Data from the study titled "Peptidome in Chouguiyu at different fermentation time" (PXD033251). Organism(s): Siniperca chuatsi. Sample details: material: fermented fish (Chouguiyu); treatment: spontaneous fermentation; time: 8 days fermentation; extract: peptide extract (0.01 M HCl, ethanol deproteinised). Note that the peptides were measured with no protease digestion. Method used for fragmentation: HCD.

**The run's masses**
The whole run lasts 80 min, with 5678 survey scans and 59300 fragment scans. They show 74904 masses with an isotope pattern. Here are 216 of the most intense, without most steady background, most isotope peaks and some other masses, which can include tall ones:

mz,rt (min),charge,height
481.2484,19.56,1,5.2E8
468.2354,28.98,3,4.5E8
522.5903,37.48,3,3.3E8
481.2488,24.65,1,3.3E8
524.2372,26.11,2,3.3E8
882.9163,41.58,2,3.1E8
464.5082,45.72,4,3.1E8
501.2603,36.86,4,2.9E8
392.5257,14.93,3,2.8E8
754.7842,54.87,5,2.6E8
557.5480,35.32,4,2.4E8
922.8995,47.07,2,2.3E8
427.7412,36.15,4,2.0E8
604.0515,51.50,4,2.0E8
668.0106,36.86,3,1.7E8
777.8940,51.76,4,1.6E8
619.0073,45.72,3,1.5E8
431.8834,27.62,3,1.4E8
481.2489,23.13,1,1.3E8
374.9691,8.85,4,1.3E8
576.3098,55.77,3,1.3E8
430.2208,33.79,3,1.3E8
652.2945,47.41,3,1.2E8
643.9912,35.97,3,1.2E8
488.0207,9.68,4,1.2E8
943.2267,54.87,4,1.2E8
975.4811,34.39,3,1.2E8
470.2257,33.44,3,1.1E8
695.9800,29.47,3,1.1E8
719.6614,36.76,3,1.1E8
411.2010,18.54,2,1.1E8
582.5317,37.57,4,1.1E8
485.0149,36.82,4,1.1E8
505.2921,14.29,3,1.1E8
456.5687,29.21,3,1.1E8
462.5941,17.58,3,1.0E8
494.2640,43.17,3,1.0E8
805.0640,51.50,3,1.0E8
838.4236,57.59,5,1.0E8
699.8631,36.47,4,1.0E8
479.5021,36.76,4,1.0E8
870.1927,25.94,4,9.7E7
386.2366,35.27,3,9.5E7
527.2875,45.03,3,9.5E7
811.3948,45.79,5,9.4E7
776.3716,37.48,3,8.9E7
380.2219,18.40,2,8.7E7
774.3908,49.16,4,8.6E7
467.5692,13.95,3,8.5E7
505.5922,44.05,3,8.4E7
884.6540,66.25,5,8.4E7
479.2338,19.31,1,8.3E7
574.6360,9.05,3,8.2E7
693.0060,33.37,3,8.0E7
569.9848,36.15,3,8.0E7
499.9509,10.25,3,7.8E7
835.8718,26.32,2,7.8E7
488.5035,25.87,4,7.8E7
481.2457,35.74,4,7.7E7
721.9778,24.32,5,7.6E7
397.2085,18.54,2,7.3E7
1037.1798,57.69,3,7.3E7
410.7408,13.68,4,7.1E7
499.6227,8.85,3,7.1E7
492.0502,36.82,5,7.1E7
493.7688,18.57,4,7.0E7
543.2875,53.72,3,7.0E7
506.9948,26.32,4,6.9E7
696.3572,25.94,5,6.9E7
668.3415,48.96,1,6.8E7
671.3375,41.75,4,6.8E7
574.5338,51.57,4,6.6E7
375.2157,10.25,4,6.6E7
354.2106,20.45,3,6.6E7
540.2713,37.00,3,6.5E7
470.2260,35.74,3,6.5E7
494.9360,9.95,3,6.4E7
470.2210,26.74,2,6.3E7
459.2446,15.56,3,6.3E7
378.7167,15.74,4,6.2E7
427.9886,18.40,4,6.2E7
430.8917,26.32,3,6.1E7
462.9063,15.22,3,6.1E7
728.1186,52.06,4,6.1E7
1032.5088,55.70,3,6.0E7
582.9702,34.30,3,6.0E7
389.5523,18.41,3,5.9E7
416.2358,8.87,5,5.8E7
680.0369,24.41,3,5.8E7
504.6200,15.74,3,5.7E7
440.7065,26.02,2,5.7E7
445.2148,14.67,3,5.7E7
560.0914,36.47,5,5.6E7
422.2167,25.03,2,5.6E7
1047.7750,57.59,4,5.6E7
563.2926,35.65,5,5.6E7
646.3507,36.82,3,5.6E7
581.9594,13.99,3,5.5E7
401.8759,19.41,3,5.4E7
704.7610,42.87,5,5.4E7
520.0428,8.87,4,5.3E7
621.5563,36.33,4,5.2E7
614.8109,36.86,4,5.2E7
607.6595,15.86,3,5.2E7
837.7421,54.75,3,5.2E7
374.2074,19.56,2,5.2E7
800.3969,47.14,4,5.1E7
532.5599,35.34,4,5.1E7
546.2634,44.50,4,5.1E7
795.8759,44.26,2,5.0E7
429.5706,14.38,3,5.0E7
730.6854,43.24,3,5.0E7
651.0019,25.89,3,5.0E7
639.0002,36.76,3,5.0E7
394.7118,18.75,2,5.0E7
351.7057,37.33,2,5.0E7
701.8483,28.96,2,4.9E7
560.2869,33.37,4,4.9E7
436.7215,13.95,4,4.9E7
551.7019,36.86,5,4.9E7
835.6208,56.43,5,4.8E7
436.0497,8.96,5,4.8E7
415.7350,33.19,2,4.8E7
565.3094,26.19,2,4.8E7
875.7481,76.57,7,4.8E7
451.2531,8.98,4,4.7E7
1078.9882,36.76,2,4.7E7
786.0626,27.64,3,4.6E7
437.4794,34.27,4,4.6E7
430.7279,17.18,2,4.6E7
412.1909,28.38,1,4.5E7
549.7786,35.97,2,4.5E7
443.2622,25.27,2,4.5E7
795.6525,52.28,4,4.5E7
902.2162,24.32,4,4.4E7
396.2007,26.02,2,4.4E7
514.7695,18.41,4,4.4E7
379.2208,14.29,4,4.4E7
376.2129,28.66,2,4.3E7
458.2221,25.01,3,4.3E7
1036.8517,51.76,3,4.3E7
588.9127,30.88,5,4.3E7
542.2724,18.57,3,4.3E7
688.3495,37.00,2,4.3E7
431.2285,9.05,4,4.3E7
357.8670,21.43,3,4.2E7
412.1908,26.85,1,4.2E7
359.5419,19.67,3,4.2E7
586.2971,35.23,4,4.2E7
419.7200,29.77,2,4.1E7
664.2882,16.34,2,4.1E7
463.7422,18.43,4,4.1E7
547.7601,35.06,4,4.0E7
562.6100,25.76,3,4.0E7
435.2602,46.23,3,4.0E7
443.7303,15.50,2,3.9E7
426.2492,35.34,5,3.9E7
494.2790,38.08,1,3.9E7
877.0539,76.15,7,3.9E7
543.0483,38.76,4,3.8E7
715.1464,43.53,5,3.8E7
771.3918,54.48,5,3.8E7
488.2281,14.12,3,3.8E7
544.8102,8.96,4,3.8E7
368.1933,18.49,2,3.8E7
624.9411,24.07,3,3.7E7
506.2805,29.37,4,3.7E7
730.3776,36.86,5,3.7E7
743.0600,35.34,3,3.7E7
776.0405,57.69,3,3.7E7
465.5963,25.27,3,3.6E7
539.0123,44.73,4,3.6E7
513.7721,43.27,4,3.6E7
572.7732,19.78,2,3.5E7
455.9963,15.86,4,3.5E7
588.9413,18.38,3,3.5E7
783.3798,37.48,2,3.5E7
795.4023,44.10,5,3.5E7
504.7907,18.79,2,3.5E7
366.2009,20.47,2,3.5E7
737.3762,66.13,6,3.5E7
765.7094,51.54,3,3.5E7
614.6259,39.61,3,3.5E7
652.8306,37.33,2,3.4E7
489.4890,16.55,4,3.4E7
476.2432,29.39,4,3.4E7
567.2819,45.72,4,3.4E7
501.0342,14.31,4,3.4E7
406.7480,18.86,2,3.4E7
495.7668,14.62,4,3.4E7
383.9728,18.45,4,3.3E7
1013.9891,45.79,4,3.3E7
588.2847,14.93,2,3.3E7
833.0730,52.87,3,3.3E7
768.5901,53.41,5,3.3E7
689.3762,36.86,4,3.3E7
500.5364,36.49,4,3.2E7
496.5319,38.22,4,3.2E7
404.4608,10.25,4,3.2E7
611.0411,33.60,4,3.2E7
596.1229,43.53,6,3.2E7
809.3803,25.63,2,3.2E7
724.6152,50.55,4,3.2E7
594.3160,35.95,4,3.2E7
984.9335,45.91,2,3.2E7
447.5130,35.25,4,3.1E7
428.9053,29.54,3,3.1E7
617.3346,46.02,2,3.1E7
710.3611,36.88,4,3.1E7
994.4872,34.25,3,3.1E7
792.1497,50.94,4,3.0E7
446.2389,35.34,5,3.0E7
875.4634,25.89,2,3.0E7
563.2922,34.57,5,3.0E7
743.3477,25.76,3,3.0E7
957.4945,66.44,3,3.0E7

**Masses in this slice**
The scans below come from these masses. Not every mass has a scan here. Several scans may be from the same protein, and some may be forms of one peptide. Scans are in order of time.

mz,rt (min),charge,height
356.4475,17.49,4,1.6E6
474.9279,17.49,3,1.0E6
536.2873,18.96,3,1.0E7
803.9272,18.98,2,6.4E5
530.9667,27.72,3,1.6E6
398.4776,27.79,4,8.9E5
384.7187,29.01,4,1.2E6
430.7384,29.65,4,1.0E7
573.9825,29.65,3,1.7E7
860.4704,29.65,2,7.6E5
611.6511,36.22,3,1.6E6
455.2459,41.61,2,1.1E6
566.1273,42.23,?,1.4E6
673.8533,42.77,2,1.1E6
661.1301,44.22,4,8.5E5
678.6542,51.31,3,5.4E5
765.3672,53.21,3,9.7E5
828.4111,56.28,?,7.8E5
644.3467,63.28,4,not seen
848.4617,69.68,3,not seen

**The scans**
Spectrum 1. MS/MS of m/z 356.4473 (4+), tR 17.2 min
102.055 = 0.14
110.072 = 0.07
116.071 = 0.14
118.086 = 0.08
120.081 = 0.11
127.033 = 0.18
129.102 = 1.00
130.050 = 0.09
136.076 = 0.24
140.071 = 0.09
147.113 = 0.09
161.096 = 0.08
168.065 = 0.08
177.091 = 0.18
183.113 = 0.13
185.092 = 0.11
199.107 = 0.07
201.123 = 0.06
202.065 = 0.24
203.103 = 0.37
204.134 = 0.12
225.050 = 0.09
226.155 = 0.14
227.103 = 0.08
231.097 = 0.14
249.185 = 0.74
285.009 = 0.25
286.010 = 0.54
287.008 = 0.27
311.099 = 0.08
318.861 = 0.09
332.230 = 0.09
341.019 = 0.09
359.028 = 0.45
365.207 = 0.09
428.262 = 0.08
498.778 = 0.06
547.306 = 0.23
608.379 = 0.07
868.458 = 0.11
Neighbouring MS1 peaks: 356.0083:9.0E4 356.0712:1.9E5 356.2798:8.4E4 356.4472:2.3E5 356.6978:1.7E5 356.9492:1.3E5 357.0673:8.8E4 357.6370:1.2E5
Marked peaks: 147.11 is y1 +K | 204.13 is y2 +G | 332.23 is y3 +K | 608.38 is y5 +YL | 868.46 is y7 +EM | 498.78 is y8(2+) +K | 547.31 is y9(2+) +P | 365.21 is y9(3+) | 201.12 is b2 +VT | 129.10 is y1-18 | 183.11 is b2-18 | 102.06 is immonium E | 136.08 is immonium Y
Candidate: VTEPKEMYLKGK, probability 0.99

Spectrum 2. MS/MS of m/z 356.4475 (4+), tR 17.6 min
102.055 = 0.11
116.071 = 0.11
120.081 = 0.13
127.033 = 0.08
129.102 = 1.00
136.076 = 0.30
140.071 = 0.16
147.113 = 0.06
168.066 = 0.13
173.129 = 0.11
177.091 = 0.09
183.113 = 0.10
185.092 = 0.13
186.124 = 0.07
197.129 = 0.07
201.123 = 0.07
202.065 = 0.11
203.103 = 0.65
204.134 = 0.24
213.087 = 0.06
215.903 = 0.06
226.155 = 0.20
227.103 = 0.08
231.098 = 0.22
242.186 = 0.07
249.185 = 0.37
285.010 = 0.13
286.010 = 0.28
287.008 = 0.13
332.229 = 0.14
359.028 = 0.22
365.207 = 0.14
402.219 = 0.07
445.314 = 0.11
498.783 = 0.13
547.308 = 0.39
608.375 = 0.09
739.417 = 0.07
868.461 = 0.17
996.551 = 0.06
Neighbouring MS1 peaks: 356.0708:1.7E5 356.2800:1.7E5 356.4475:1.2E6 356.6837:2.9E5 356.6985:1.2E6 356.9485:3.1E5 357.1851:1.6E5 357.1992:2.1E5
The same precursor as scan 1 and at about the same time. Recurring here: that scan's y1, y2, y3, y5, y7, y8(2+), y9(2+) and y9(3+).
Marked peaks: 147.11 is y1 +K | 204.13 is y2 +G | 332.23 is y3 +K | 445.31 is y4 +L | 608.38 is y5 +Y | 739.42 is y6 +M | 868.46 is y7 +E | 996.55 is y8 +K | 498.78 is y8(2+) | 547.31 is y9(2+) +P | 365.21 is y9(3+) | 201.12 is b2 +VT | 129.10 is y1-18 | 186.12 is y2-18 | 183.11 is b2-18 | 173.13 is a2 | 102.06 is immonium E | 136.08 is immonium Y
Candidate: VTEPKEMYLKGK, probability 0.99

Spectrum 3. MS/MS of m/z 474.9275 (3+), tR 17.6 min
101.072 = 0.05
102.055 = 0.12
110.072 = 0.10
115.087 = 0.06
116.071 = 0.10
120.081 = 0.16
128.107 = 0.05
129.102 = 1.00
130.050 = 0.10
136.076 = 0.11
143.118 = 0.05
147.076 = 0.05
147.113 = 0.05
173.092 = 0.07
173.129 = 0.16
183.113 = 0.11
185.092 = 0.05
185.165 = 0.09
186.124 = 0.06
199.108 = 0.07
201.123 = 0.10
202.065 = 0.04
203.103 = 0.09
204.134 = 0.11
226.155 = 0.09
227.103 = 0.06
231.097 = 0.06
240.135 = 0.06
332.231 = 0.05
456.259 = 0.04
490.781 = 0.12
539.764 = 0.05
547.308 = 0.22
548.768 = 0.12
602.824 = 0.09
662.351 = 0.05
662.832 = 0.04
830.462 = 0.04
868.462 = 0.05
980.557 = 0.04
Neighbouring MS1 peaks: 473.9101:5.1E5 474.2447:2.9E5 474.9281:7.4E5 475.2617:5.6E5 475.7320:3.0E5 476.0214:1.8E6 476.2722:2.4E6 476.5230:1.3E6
Same neutral mass as scan 2, at another charge and at about the same time. The peaks in common include that scan's b2, y1, y2, y3, y7 and y9(2+).
Marked peaks: 147.11 is y1 +K | 204.13 is y2 +G | 332.23 is y3 +K | 868.46 is y7 | 547.31 is y9(2+) +PK | 662.35 is y11(2+) +TE | 201.12 is b2 +VT | 129.10 is y1-18 | 186.12 is y2-18 | 602.82 is y10-18(2+) | 183.11 is b2-18 | 173.13 is a2 | 102.06 is immonium E | 136.08 is immonium Y
Candidate: VTEPKEMYLKGK, probability 0.99

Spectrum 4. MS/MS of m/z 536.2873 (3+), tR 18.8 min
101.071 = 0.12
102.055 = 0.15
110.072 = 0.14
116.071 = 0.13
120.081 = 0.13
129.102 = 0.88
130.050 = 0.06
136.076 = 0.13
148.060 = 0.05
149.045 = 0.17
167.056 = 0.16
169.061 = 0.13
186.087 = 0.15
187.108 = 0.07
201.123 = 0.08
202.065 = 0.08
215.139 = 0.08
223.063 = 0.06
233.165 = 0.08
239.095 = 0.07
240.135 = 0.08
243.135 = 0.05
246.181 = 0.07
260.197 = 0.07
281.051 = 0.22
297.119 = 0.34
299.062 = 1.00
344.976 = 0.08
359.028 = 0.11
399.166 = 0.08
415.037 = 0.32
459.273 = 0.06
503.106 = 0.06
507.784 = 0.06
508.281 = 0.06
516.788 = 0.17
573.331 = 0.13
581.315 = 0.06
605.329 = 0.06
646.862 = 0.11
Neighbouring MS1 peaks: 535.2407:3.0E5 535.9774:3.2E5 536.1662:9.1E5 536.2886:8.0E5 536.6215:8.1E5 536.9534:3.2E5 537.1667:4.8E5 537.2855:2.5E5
Marked peaks: 260.20 is y2 +KL | 459.27 is y8(2+) | 516.79 is y9(2+) +D | 573.33 is y10(2+) +I | 646.86 is y11(2+) +F | 507.78 is y9-18(2+) | 169.06 is b2-18 | 297.12 is b3-18 | 102.06 is a1 | 101.07 is immonium Q | 120.08 is immonium F | 508.28 is y9-18(2+) 13C
Candidate: EGQFIDNKKASEKL, probability 0.90

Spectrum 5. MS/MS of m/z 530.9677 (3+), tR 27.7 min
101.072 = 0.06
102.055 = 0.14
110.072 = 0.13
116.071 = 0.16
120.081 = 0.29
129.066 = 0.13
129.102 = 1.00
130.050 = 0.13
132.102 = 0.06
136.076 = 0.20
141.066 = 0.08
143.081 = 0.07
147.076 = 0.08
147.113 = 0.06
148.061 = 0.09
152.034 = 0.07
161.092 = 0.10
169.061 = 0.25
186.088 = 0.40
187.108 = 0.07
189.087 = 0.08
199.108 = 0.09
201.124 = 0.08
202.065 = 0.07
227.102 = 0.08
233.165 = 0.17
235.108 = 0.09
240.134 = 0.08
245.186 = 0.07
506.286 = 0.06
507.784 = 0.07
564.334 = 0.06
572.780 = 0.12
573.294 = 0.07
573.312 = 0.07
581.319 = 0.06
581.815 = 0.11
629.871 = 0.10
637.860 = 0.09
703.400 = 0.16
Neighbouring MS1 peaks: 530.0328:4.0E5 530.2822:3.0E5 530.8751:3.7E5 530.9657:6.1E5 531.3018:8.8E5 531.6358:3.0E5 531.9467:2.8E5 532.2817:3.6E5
Marked peaks: 132.10 is y1 +L | 245.19 is y2 +L | 629.87 is y11(2+) | 703.40 is y12(2+) +F | 186.09 is b2 +GQ | 169.06 is b2-17 | 101.07 is immonium Q | 102.06 is immonium E | 120.08 is immonium F
Candidate: GQFIDNKKASEKLL, probability 0.90

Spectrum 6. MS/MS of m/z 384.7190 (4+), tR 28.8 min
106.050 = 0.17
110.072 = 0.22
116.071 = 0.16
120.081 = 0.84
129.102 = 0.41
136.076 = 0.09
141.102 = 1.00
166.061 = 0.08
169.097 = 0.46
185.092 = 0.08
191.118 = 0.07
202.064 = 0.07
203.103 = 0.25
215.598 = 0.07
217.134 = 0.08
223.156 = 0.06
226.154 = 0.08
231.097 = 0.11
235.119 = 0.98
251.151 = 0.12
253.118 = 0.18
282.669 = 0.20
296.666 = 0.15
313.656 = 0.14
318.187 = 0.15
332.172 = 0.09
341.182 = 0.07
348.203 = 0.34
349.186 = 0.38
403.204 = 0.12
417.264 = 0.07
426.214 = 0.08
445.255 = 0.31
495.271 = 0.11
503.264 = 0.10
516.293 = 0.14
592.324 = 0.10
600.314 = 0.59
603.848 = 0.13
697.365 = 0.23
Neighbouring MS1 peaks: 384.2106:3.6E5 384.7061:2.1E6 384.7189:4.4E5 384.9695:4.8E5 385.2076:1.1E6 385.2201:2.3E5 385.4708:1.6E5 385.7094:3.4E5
Marked peaks: 223.16 is y4(2+) | 603.85 is y10(2+) | 136.08 is immonium Y
Candidate: VTEPKEMYLKGKL, probability 0.60 or none of these, probability 0.40

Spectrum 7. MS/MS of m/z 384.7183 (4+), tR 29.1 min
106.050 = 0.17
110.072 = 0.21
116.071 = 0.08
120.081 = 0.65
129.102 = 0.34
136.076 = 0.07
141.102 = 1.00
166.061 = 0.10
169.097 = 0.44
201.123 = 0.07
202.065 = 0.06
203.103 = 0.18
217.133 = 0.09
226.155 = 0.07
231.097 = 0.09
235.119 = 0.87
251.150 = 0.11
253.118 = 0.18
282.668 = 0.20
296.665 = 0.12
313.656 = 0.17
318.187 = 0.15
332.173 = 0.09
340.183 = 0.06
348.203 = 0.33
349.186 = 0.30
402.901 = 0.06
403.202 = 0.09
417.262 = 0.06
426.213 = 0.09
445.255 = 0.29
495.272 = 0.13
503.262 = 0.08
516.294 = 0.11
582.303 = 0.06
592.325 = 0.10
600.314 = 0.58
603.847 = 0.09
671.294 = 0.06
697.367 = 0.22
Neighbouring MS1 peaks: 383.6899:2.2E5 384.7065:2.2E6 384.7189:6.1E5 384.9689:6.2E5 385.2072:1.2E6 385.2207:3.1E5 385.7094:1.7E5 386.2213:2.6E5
Against scan 2, the neutral mass is about 113.08 Da heavier. Shared peaks include that scan's b2. Shifted by that mass, divided by the ion's charge: that scan's y9(2+) to 603.85 (y10(2+) here), y9(3+) to 402.90 (y10(3+) here).
Marked peaks: 603.85 is y10(2+) | 402.90 is y10(3+) | 201.12 is b2 +VT | 136.08 is immonium Y
Candidate: VTEPKEMYLKGKL, probability 0.60 or none of these, probability 0.40

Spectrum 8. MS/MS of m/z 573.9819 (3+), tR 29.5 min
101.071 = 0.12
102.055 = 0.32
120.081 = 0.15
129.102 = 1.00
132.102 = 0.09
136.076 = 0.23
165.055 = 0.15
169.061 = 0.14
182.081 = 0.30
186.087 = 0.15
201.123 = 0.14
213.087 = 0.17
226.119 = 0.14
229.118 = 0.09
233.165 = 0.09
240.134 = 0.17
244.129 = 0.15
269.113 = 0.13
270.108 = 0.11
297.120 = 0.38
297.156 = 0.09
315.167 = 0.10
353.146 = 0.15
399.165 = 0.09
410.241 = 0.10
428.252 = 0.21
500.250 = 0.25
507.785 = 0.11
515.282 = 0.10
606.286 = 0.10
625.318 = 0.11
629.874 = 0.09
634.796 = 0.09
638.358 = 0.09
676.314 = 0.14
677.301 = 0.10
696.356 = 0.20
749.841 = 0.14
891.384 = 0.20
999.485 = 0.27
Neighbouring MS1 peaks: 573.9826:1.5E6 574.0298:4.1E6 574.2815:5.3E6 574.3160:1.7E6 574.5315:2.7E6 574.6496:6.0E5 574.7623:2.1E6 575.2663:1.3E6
Marked peaks: 132.10 is y1 +L | 629.87 is y11(2+) | 169.06 is b2-18 | 297.12 is b3-18 | 102.06 is a1 | 101.07 is immonium Q | 120.08 is immonium F
Candidate: EGQFIDNKKASEKLL, probability 0.60 or none of these, probability 0.40

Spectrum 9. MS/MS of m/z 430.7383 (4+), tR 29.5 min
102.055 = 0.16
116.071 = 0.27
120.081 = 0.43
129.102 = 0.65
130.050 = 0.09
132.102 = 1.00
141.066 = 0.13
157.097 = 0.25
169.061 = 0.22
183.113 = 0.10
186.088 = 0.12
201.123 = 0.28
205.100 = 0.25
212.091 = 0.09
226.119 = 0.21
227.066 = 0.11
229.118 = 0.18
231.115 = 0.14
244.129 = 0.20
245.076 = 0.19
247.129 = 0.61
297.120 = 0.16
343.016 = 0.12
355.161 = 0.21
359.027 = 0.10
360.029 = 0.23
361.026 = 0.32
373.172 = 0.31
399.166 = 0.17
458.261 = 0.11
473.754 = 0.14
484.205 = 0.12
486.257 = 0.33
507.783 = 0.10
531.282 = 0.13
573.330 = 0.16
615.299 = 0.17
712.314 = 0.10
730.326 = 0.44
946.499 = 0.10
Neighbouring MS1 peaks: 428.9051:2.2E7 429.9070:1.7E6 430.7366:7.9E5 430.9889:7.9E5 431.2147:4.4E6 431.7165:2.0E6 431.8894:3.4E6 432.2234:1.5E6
Marked peaks: 132.10 is y1 +L | 573.33 is y10(2+) | 169.06 is b2-18 | 297.12 is b3-18 | 102.06 is a1 | 458.26 is int(SEKL) | 120.08 is immonium F
Candidate: EGQFIDNKKASEKLL, probability 0.60 or none of these, probability 0.40

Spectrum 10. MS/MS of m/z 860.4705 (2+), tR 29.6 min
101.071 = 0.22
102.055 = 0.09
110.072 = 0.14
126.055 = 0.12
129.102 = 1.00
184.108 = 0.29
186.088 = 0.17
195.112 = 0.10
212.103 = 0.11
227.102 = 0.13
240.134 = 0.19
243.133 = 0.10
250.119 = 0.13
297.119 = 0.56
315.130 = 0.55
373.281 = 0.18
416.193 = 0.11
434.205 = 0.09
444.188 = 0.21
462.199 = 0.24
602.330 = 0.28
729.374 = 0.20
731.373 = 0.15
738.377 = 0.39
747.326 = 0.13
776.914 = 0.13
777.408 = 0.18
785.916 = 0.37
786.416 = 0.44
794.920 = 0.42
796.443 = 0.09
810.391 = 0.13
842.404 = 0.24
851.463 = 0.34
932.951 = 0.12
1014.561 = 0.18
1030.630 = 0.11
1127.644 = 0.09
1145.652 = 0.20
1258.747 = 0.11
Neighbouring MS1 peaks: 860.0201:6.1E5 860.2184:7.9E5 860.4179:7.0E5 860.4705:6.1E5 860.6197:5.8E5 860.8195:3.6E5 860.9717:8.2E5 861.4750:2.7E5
Marked peaks: 373.28 is y3 +KLL | 1030.63 is y9 | 1145.65 is y10 +D | 1258.75 is y11 +I | 315.13 is b3 +EGQ | 462.20 is b4 +F | 738.38 is b13(2+) | 794.92 is b14(2+) +L | 1127.64 is y10-18 | 297.12 is b3-18 | 444.19 is b4-18 | 729.37 is b13-18(2+) | 785.92 is b14-18(2+) | 102.06 is a1 | 434.21 is a4 | 851.46 is precursor-18(2+) | 186.09 is int(GQ) | 101.07 is immonium Q | 786.42 is b14-18(2+) 13C
Candidate: EGQFIDNKKASEKLL, probability 0.99

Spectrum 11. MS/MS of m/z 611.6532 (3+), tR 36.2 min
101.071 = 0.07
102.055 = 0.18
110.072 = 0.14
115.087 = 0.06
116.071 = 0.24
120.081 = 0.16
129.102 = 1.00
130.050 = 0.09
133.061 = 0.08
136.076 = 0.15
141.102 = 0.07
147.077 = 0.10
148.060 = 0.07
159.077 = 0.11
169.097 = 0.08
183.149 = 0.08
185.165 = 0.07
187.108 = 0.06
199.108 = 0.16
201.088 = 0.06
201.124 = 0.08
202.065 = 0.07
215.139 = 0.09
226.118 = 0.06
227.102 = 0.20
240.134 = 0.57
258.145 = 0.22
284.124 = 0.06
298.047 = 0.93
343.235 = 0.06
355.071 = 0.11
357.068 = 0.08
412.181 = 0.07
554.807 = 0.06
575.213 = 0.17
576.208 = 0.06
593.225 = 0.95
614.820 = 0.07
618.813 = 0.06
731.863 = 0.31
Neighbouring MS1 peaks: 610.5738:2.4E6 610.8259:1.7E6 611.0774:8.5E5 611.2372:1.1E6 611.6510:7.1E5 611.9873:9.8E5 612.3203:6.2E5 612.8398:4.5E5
Marked peaks: 148.06 is y1 +E | 618.81 is y11(2+) | 731.86 is y13(2+) +PE | 159.08 is b2 +AS | 258.15 is b3 +V | 130.05 is y1-18 | 240.13 is b3-18 | 284.12 is int(PEG) | 412.18 is int(PEGQ) | 101.07 is immonium Q | 102.06 is immonium E | 120.08 is immonium F
Candidate: ASVIPEGQFIDNKKASE, probability 0.90

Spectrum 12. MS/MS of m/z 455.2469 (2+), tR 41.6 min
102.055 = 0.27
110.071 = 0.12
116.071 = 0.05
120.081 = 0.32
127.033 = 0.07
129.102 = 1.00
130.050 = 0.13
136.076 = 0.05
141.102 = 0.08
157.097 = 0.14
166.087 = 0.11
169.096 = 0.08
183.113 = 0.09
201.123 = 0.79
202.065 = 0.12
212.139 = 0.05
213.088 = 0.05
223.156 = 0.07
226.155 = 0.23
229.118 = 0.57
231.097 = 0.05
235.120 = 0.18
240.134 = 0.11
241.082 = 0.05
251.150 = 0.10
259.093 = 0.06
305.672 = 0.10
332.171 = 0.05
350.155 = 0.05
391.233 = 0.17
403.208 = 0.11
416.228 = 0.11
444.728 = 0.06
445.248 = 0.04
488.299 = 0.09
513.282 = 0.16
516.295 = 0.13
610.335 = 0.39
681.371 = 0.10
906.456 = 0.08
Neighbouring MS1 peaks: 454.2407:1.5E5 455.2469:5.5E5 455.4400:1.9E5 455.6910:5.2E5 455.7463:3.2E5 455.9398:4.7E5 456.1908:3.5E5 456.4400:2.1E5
Marked peaks: 166.09 is y1 +F | 416.23 is y3 +HI | 513.28 is y4 +P | 610.34 is y5 +P | 305.67 is y5(2+) | 681.37 is y6 +A | 229.12 is b2 +VE | 201.12 is a2 | 141.10 is int(AP-28) | 169.10 is int(AP) | 223.16 is int(HI-28) | 235.12 is int(PH) | 251.15 is int(HI) | 332.17 is int(PPH) | 403.21 is int(APPH) | 102.06 is immonium E | 110.07 is immonium H | 120.08 is immonium F
Candidate: VEAPPHIF, probability 0.99

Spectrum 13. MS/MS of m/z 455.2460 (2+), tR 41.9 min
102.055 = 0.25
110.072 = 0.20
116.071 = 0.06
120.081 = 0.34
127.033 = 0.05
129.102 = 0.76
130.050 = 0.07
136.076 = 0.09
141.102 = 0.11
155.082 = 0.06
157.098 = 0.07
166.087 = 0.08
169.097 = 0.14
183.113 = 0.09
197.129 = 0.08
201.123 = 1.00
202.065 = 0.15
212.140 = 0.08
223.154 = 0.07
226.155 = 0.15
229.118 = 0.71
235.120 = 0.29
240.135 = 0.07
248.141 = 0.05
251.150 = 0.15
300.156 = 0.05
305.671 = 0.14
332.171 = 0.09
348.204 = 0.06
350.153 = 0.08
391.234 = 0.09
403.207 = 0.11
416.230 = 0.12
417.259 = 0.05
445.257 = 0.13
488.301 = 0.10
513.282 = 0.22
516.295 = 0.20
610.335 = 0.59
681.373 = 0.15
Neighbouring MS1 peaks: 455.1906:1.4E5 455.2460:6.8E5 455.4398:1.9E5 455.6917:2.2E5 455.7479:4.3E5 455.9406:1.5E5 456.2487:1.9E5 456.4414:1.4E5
Same precursor as scan 12 and at about the same time. Shared peaks include that scan's b2, y1, y3, y4, y5, y5(2+) and y6.
Marked peaks: 166.09 is y1 +F | 416.23 is y3 +HI | 513.28 is y4 +P | 610.34 is y5 +P | 305.67 is y5(2+) | 681.37 is y6 +A | 229.12 is b2 +VE | 300.16 is b3 +A | 201.12 is a2 | 141.10 is int(AP-28) | 169.10 is int(AP) | 223.15 is int(HI-28) | 235.12 is int(PH) | 251.15 is int(HI) | 332.17 is int(PPH) | 348.20 is int(PHI) | 403.21 is int(APPH) | 445.26 is int(PPHI) | 102.06 is immonium E | 110.07 is immonium H | 120.08 is immonium F
Candidate: VEAPPHIF, probability 0.99

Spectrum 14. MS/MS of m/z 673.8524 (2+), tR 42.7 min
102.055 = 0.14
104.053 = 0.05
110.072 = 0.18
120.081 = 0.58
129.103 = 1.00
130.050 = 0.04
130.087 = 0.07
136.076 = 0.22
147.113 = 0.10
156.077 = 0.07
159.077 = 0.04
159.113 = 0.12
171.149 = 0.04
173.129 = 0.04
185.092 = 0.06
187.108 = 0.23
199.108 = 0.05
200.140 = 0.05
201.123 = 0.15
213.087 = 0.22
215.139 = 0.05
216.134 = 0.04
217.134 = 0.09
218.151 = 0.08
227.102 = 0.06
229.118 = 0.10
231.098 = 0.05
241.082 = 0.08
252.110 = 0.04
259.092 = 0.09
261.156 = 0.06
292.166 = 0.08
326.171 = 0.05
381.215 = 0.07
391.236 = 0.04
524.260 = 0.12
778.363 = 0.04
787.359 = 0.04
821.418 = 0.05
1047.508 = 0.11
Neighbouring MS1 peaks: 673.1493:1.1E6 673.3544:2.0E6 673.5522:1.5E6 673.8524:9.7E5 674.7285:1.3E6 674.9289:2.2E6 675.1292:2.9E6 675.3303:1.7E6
Marked peaks: 147.11 is y1 +K | 261.16 is y2 +N | 821.42 is y7 | 1047.51 is y9 +PE | 524.26 is y9(2+) | 187.11 is b2 +SV | 129.10 is y1-18 | 130.09 is y1-17 | 159.11 is a2 | 102.06 is immonium E | 120.08 is immonium F
Candidate: SVIPEGQFIDNK, probability 0.90

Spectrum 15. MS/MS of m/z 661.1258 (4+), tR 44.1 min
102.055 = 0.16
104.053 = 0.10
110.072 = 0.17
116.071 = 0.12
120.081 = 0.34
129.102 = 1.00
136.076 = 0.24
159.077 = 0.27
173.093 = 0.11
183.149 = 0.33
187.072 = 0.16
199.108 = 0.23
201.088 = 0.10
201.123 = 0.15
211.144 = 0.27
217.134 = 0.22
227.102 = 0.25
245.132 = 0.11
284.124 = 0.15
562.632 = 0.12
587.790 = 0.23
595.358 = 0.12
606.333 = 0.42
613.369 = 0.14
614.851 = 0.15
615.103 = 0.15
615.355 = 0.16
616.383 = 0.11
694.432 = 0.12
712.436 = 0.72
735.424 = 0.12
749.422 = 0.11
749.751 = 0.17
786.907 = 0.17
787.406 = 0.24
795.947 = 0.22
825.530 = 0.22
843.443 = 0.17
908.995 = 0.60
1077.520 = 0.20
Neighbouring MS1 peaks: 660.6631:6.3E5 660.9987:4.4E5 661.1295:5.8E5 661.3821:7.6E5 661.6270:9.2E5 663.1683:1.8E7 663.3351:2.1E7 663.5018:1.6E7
Marked peaks: 795.95 is y14(2+) | 909.00 is y16(2+) +PE | 606.33 is y16(3+) | 613.37 is b6 | 712.44 is b7 +V | 211.14 is b2-17 | 595.36 is b6-18 | 694.43 is b7-18 | 284.12 is int(PEG) | 102.06 is immonium E | 120.08 is immonium F
Candidate: KVLNASVIPEGQFIDNKKASEKLL, probability 0.60 or none of these, probability 0.40

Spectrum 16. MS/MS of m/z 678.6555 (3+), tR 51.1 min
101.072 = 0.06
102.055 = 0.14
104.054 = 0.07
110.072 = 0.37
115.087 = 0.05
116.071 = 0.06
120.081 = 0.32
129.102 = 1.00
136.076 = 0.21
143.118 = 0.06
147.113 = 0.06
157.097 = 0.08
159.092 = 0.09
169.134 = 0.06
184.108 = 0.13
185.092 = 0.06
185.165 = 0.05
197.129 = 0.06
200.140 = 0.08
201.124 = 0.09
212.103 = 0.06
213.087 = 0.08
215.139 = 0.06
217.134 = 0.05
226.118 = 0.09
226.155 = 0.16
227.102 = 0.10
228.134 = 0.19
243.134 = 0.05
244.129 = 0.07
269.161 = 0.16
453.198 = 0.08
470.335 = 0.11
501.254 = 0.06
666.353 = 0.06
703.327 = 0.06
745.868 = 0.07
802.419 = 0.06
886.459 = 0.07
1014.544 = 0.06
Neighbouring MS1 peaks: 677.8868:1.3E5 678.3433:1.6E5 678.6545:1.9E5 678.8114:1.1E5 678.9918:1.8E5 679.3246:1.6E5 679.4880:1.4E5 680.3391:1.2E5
Marked peaks: 269.16 is y2 +HL | 501.25 is y4 +MT | 703.33 is y6 +AM | 212.10 is b2 +NP | 184.11 is a2 | 102.06 is immonium E | 104.05 is immonium M | 110.07 is immonium H | 136.08 is immonium Y
Candidate: NPPKYDKIEDMAMMTHL, probability 0.90

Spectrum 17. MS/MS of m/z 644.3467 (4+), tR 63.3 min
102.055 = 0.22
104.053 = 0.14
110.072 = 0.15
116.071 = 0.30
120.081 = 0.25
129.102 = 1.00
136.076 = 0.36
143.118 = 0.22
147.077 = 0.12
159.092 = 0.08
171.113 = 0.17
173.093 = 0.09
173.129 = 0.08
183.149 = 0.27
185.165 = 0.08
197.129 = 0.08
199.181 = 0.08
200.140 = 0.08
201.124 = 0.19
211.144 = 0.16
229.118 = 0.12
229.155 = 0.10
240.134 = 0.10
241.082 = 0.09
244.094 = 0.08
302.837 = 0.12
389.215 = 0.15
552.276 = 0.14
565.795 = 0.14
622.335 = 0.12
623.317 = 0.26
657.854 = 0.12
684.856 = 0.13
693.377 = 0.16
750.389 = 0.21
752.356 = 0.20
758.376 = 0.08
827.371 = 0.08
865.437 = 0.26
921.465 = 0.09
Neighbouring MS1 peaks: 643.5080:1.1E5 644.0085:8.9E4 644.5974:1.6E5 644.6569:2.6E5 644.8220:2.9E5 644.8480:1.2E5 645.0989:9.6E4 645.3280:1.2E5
Marked peaks: 389.22 is y4 | 552.28 is y5 +Y | 623.32 is y6 +A | 752.36 is y7 +E | 865.44 is y8 +L | 565.80 is b10(2+) | 622.34 is b11(2+) +I | 657.85 is b12(2+) +A | 693.38 is b13(2+) +A | 750.39 is b14(2+) +N | 129.10 is y1-18 | 200.14 is y2-18 | 201.12 is y2-17 | 684.86 is b13-17(2+) | 102.06 is immonium E | 104.05 is immonium M | 136.08 is immonium Y
Candidate: KMKGSLEDQIIAANPLLEAYGNAK, probability 0.90

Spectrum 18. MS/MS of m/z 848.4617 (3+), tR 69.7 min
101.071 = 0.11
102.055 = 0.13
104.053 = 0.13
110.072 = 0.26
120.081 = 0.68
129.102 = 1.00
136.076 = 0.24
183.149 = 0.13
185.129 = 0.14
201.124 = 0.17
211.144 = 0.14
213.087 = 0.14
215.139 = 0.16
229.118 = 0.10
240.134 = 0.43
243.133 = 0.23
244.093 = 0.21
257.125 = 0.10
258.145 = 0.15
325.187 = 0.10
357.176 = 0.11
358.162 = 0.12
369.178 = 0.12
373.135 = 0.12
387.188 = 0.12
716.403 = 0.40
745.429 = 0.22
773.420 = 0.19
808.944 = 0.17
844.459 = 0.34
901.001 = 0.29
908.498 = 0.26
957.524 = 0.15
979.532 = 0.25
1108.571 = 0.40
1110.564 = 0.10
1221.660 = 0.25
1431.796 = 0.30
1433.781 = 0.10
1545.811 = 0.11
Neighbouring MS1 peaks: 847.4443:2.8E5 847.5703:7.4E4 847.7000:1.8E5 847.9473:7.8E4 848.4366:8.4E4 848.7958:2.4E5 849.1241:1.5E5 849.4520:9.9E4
Marked peaks: 745.43 is y7 | 908.50 is y8 +Y | 979.53 is y9 +A | 1108.57 is y10 +E | 1221.66 is y11 +L | 1431.80 is y13 +PL | 716.40 is y13(2+) | 773.42 is y14(2+) +N | 808.94 is y15(2+) +A | 844.46 is y16(2+) +A | 901.00 is y17(2+) +I | 258.15 is b3 +GSL | 387.19 is b4 +E | 240.13 is b3-18 | 369.18 is b4-18 | 183.15 is int(PL-28) | 185.13 is int(IA) | 201.12 is int(SL) | 211.14 is int(PL) | 215.14 is int(LE-28) | 243.13 is int(LE) | 244.09 is int(DQ) | 257.13 is int(AAN) | 325.19 is int(NPL) | 357.18 is int(DQI) | 358.16 is int(LED) | 373.14 is int(EDQ) | 101.07 is immonium Q | 102.06 is immonium E | 136.08 is immonium Y
Candidate: GSLEDQIIAANPLLEAYGNAKTVR, probability 0.90

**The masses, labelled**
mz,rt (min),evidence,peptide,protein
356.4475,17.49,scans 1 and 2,VTEPKEMYLKGK,Slow skeletal muscle myosin heavy chain (F6KPD8)
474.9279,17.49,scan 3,VTEPKEMYLKGK,Slow skeletal muscle myosin heavy chain (F6KPD8)
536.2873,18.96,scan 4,EGQFIDNKKASEKL,Slow skeletal muscle myosin heavy chain (F6KPD8)
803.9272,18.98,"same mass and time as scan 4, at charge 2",EGQFIDNKKASEKL,Slow skeletal muscle myosin heavy chain (F6KPD8)
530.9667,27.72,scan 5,GQFIDNKKASEKLL,Slow skeletal muscle myosin heavy chain (F6KPD8)
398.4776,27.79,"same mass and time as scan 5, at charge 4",GQFIDNKKASEKLL,Slow skeletal muscle myosin heavy chain (F6KPD8)
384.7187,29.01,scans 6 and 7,VTEPKEMYLKGKL (uncertain),"Slow skeletal muscle myosin heavy chain (F6KPD8), if the peptide is right"
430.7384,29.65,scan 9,EGQFIDNKKASEKLL (uncertain),"Slow skeletal muscle myosin heavy chain (F6KPD8), if the peptide is right"
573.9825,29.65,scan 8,EGQFIDNKKASEKLL (uncertain),"Slow skeletal muscle myosin heavy chain (F6KPD8), if the peptide is right"
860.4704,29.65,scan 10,EGQFIDNKKASEKLL,Slow skeletal muscle myosin heavy chain (F6KPD8)
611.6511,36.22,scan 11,ASVIPEGQFIDNKKASE,Slow skeletal muscle myosin heavy chain (F6KPD8)
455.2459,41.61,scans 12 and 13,VEAPPHIF,Slow skeletal muscle myosin heavy chain (F6KPD8)
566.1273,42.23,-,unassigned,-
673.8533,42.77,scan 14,SVIPEGQFIDNK,Slow skeletal muscle myosin heavy chain (F6KPD8)
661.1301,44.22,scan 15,KVLNASVIPEGQFIDNKKASEKLL (uncertain),"Slow skeletal muscle myosin heavy chain (F6KPD8), if the peptide is right"
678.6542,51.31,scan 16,NPPKYDKIEDMAMMTHL,Slow skeletal muscle myosin heavy chain (F6KPD8)
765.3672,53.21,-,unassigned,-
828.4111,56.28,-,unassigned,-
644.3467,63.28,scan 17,KMKGSLEDQIIAANPLLEAYGNAK,Slow skeletal muscle myosin heavy chain (F6KPD8)
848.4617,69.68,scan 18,GSLEDQIIAANPLLEAYGNAKTVR,Slow skeletal muscle myosin heavy chain (F6KPD8)

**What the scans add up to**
- Scans 1, 2, 3, 4, 5, 10, 11, 12, 13, 14, 16, 17 and 18: 10 peptides of Slow skeletal muscle myosin heavy chain (F6KPD8, Siniperca chuatsi). These scans cover residues 40-51, 81-97, 149-156, 213-239 and 729-748 of its 929 residues. Scans 6, 7, 8, 9 and 15 may belong here too.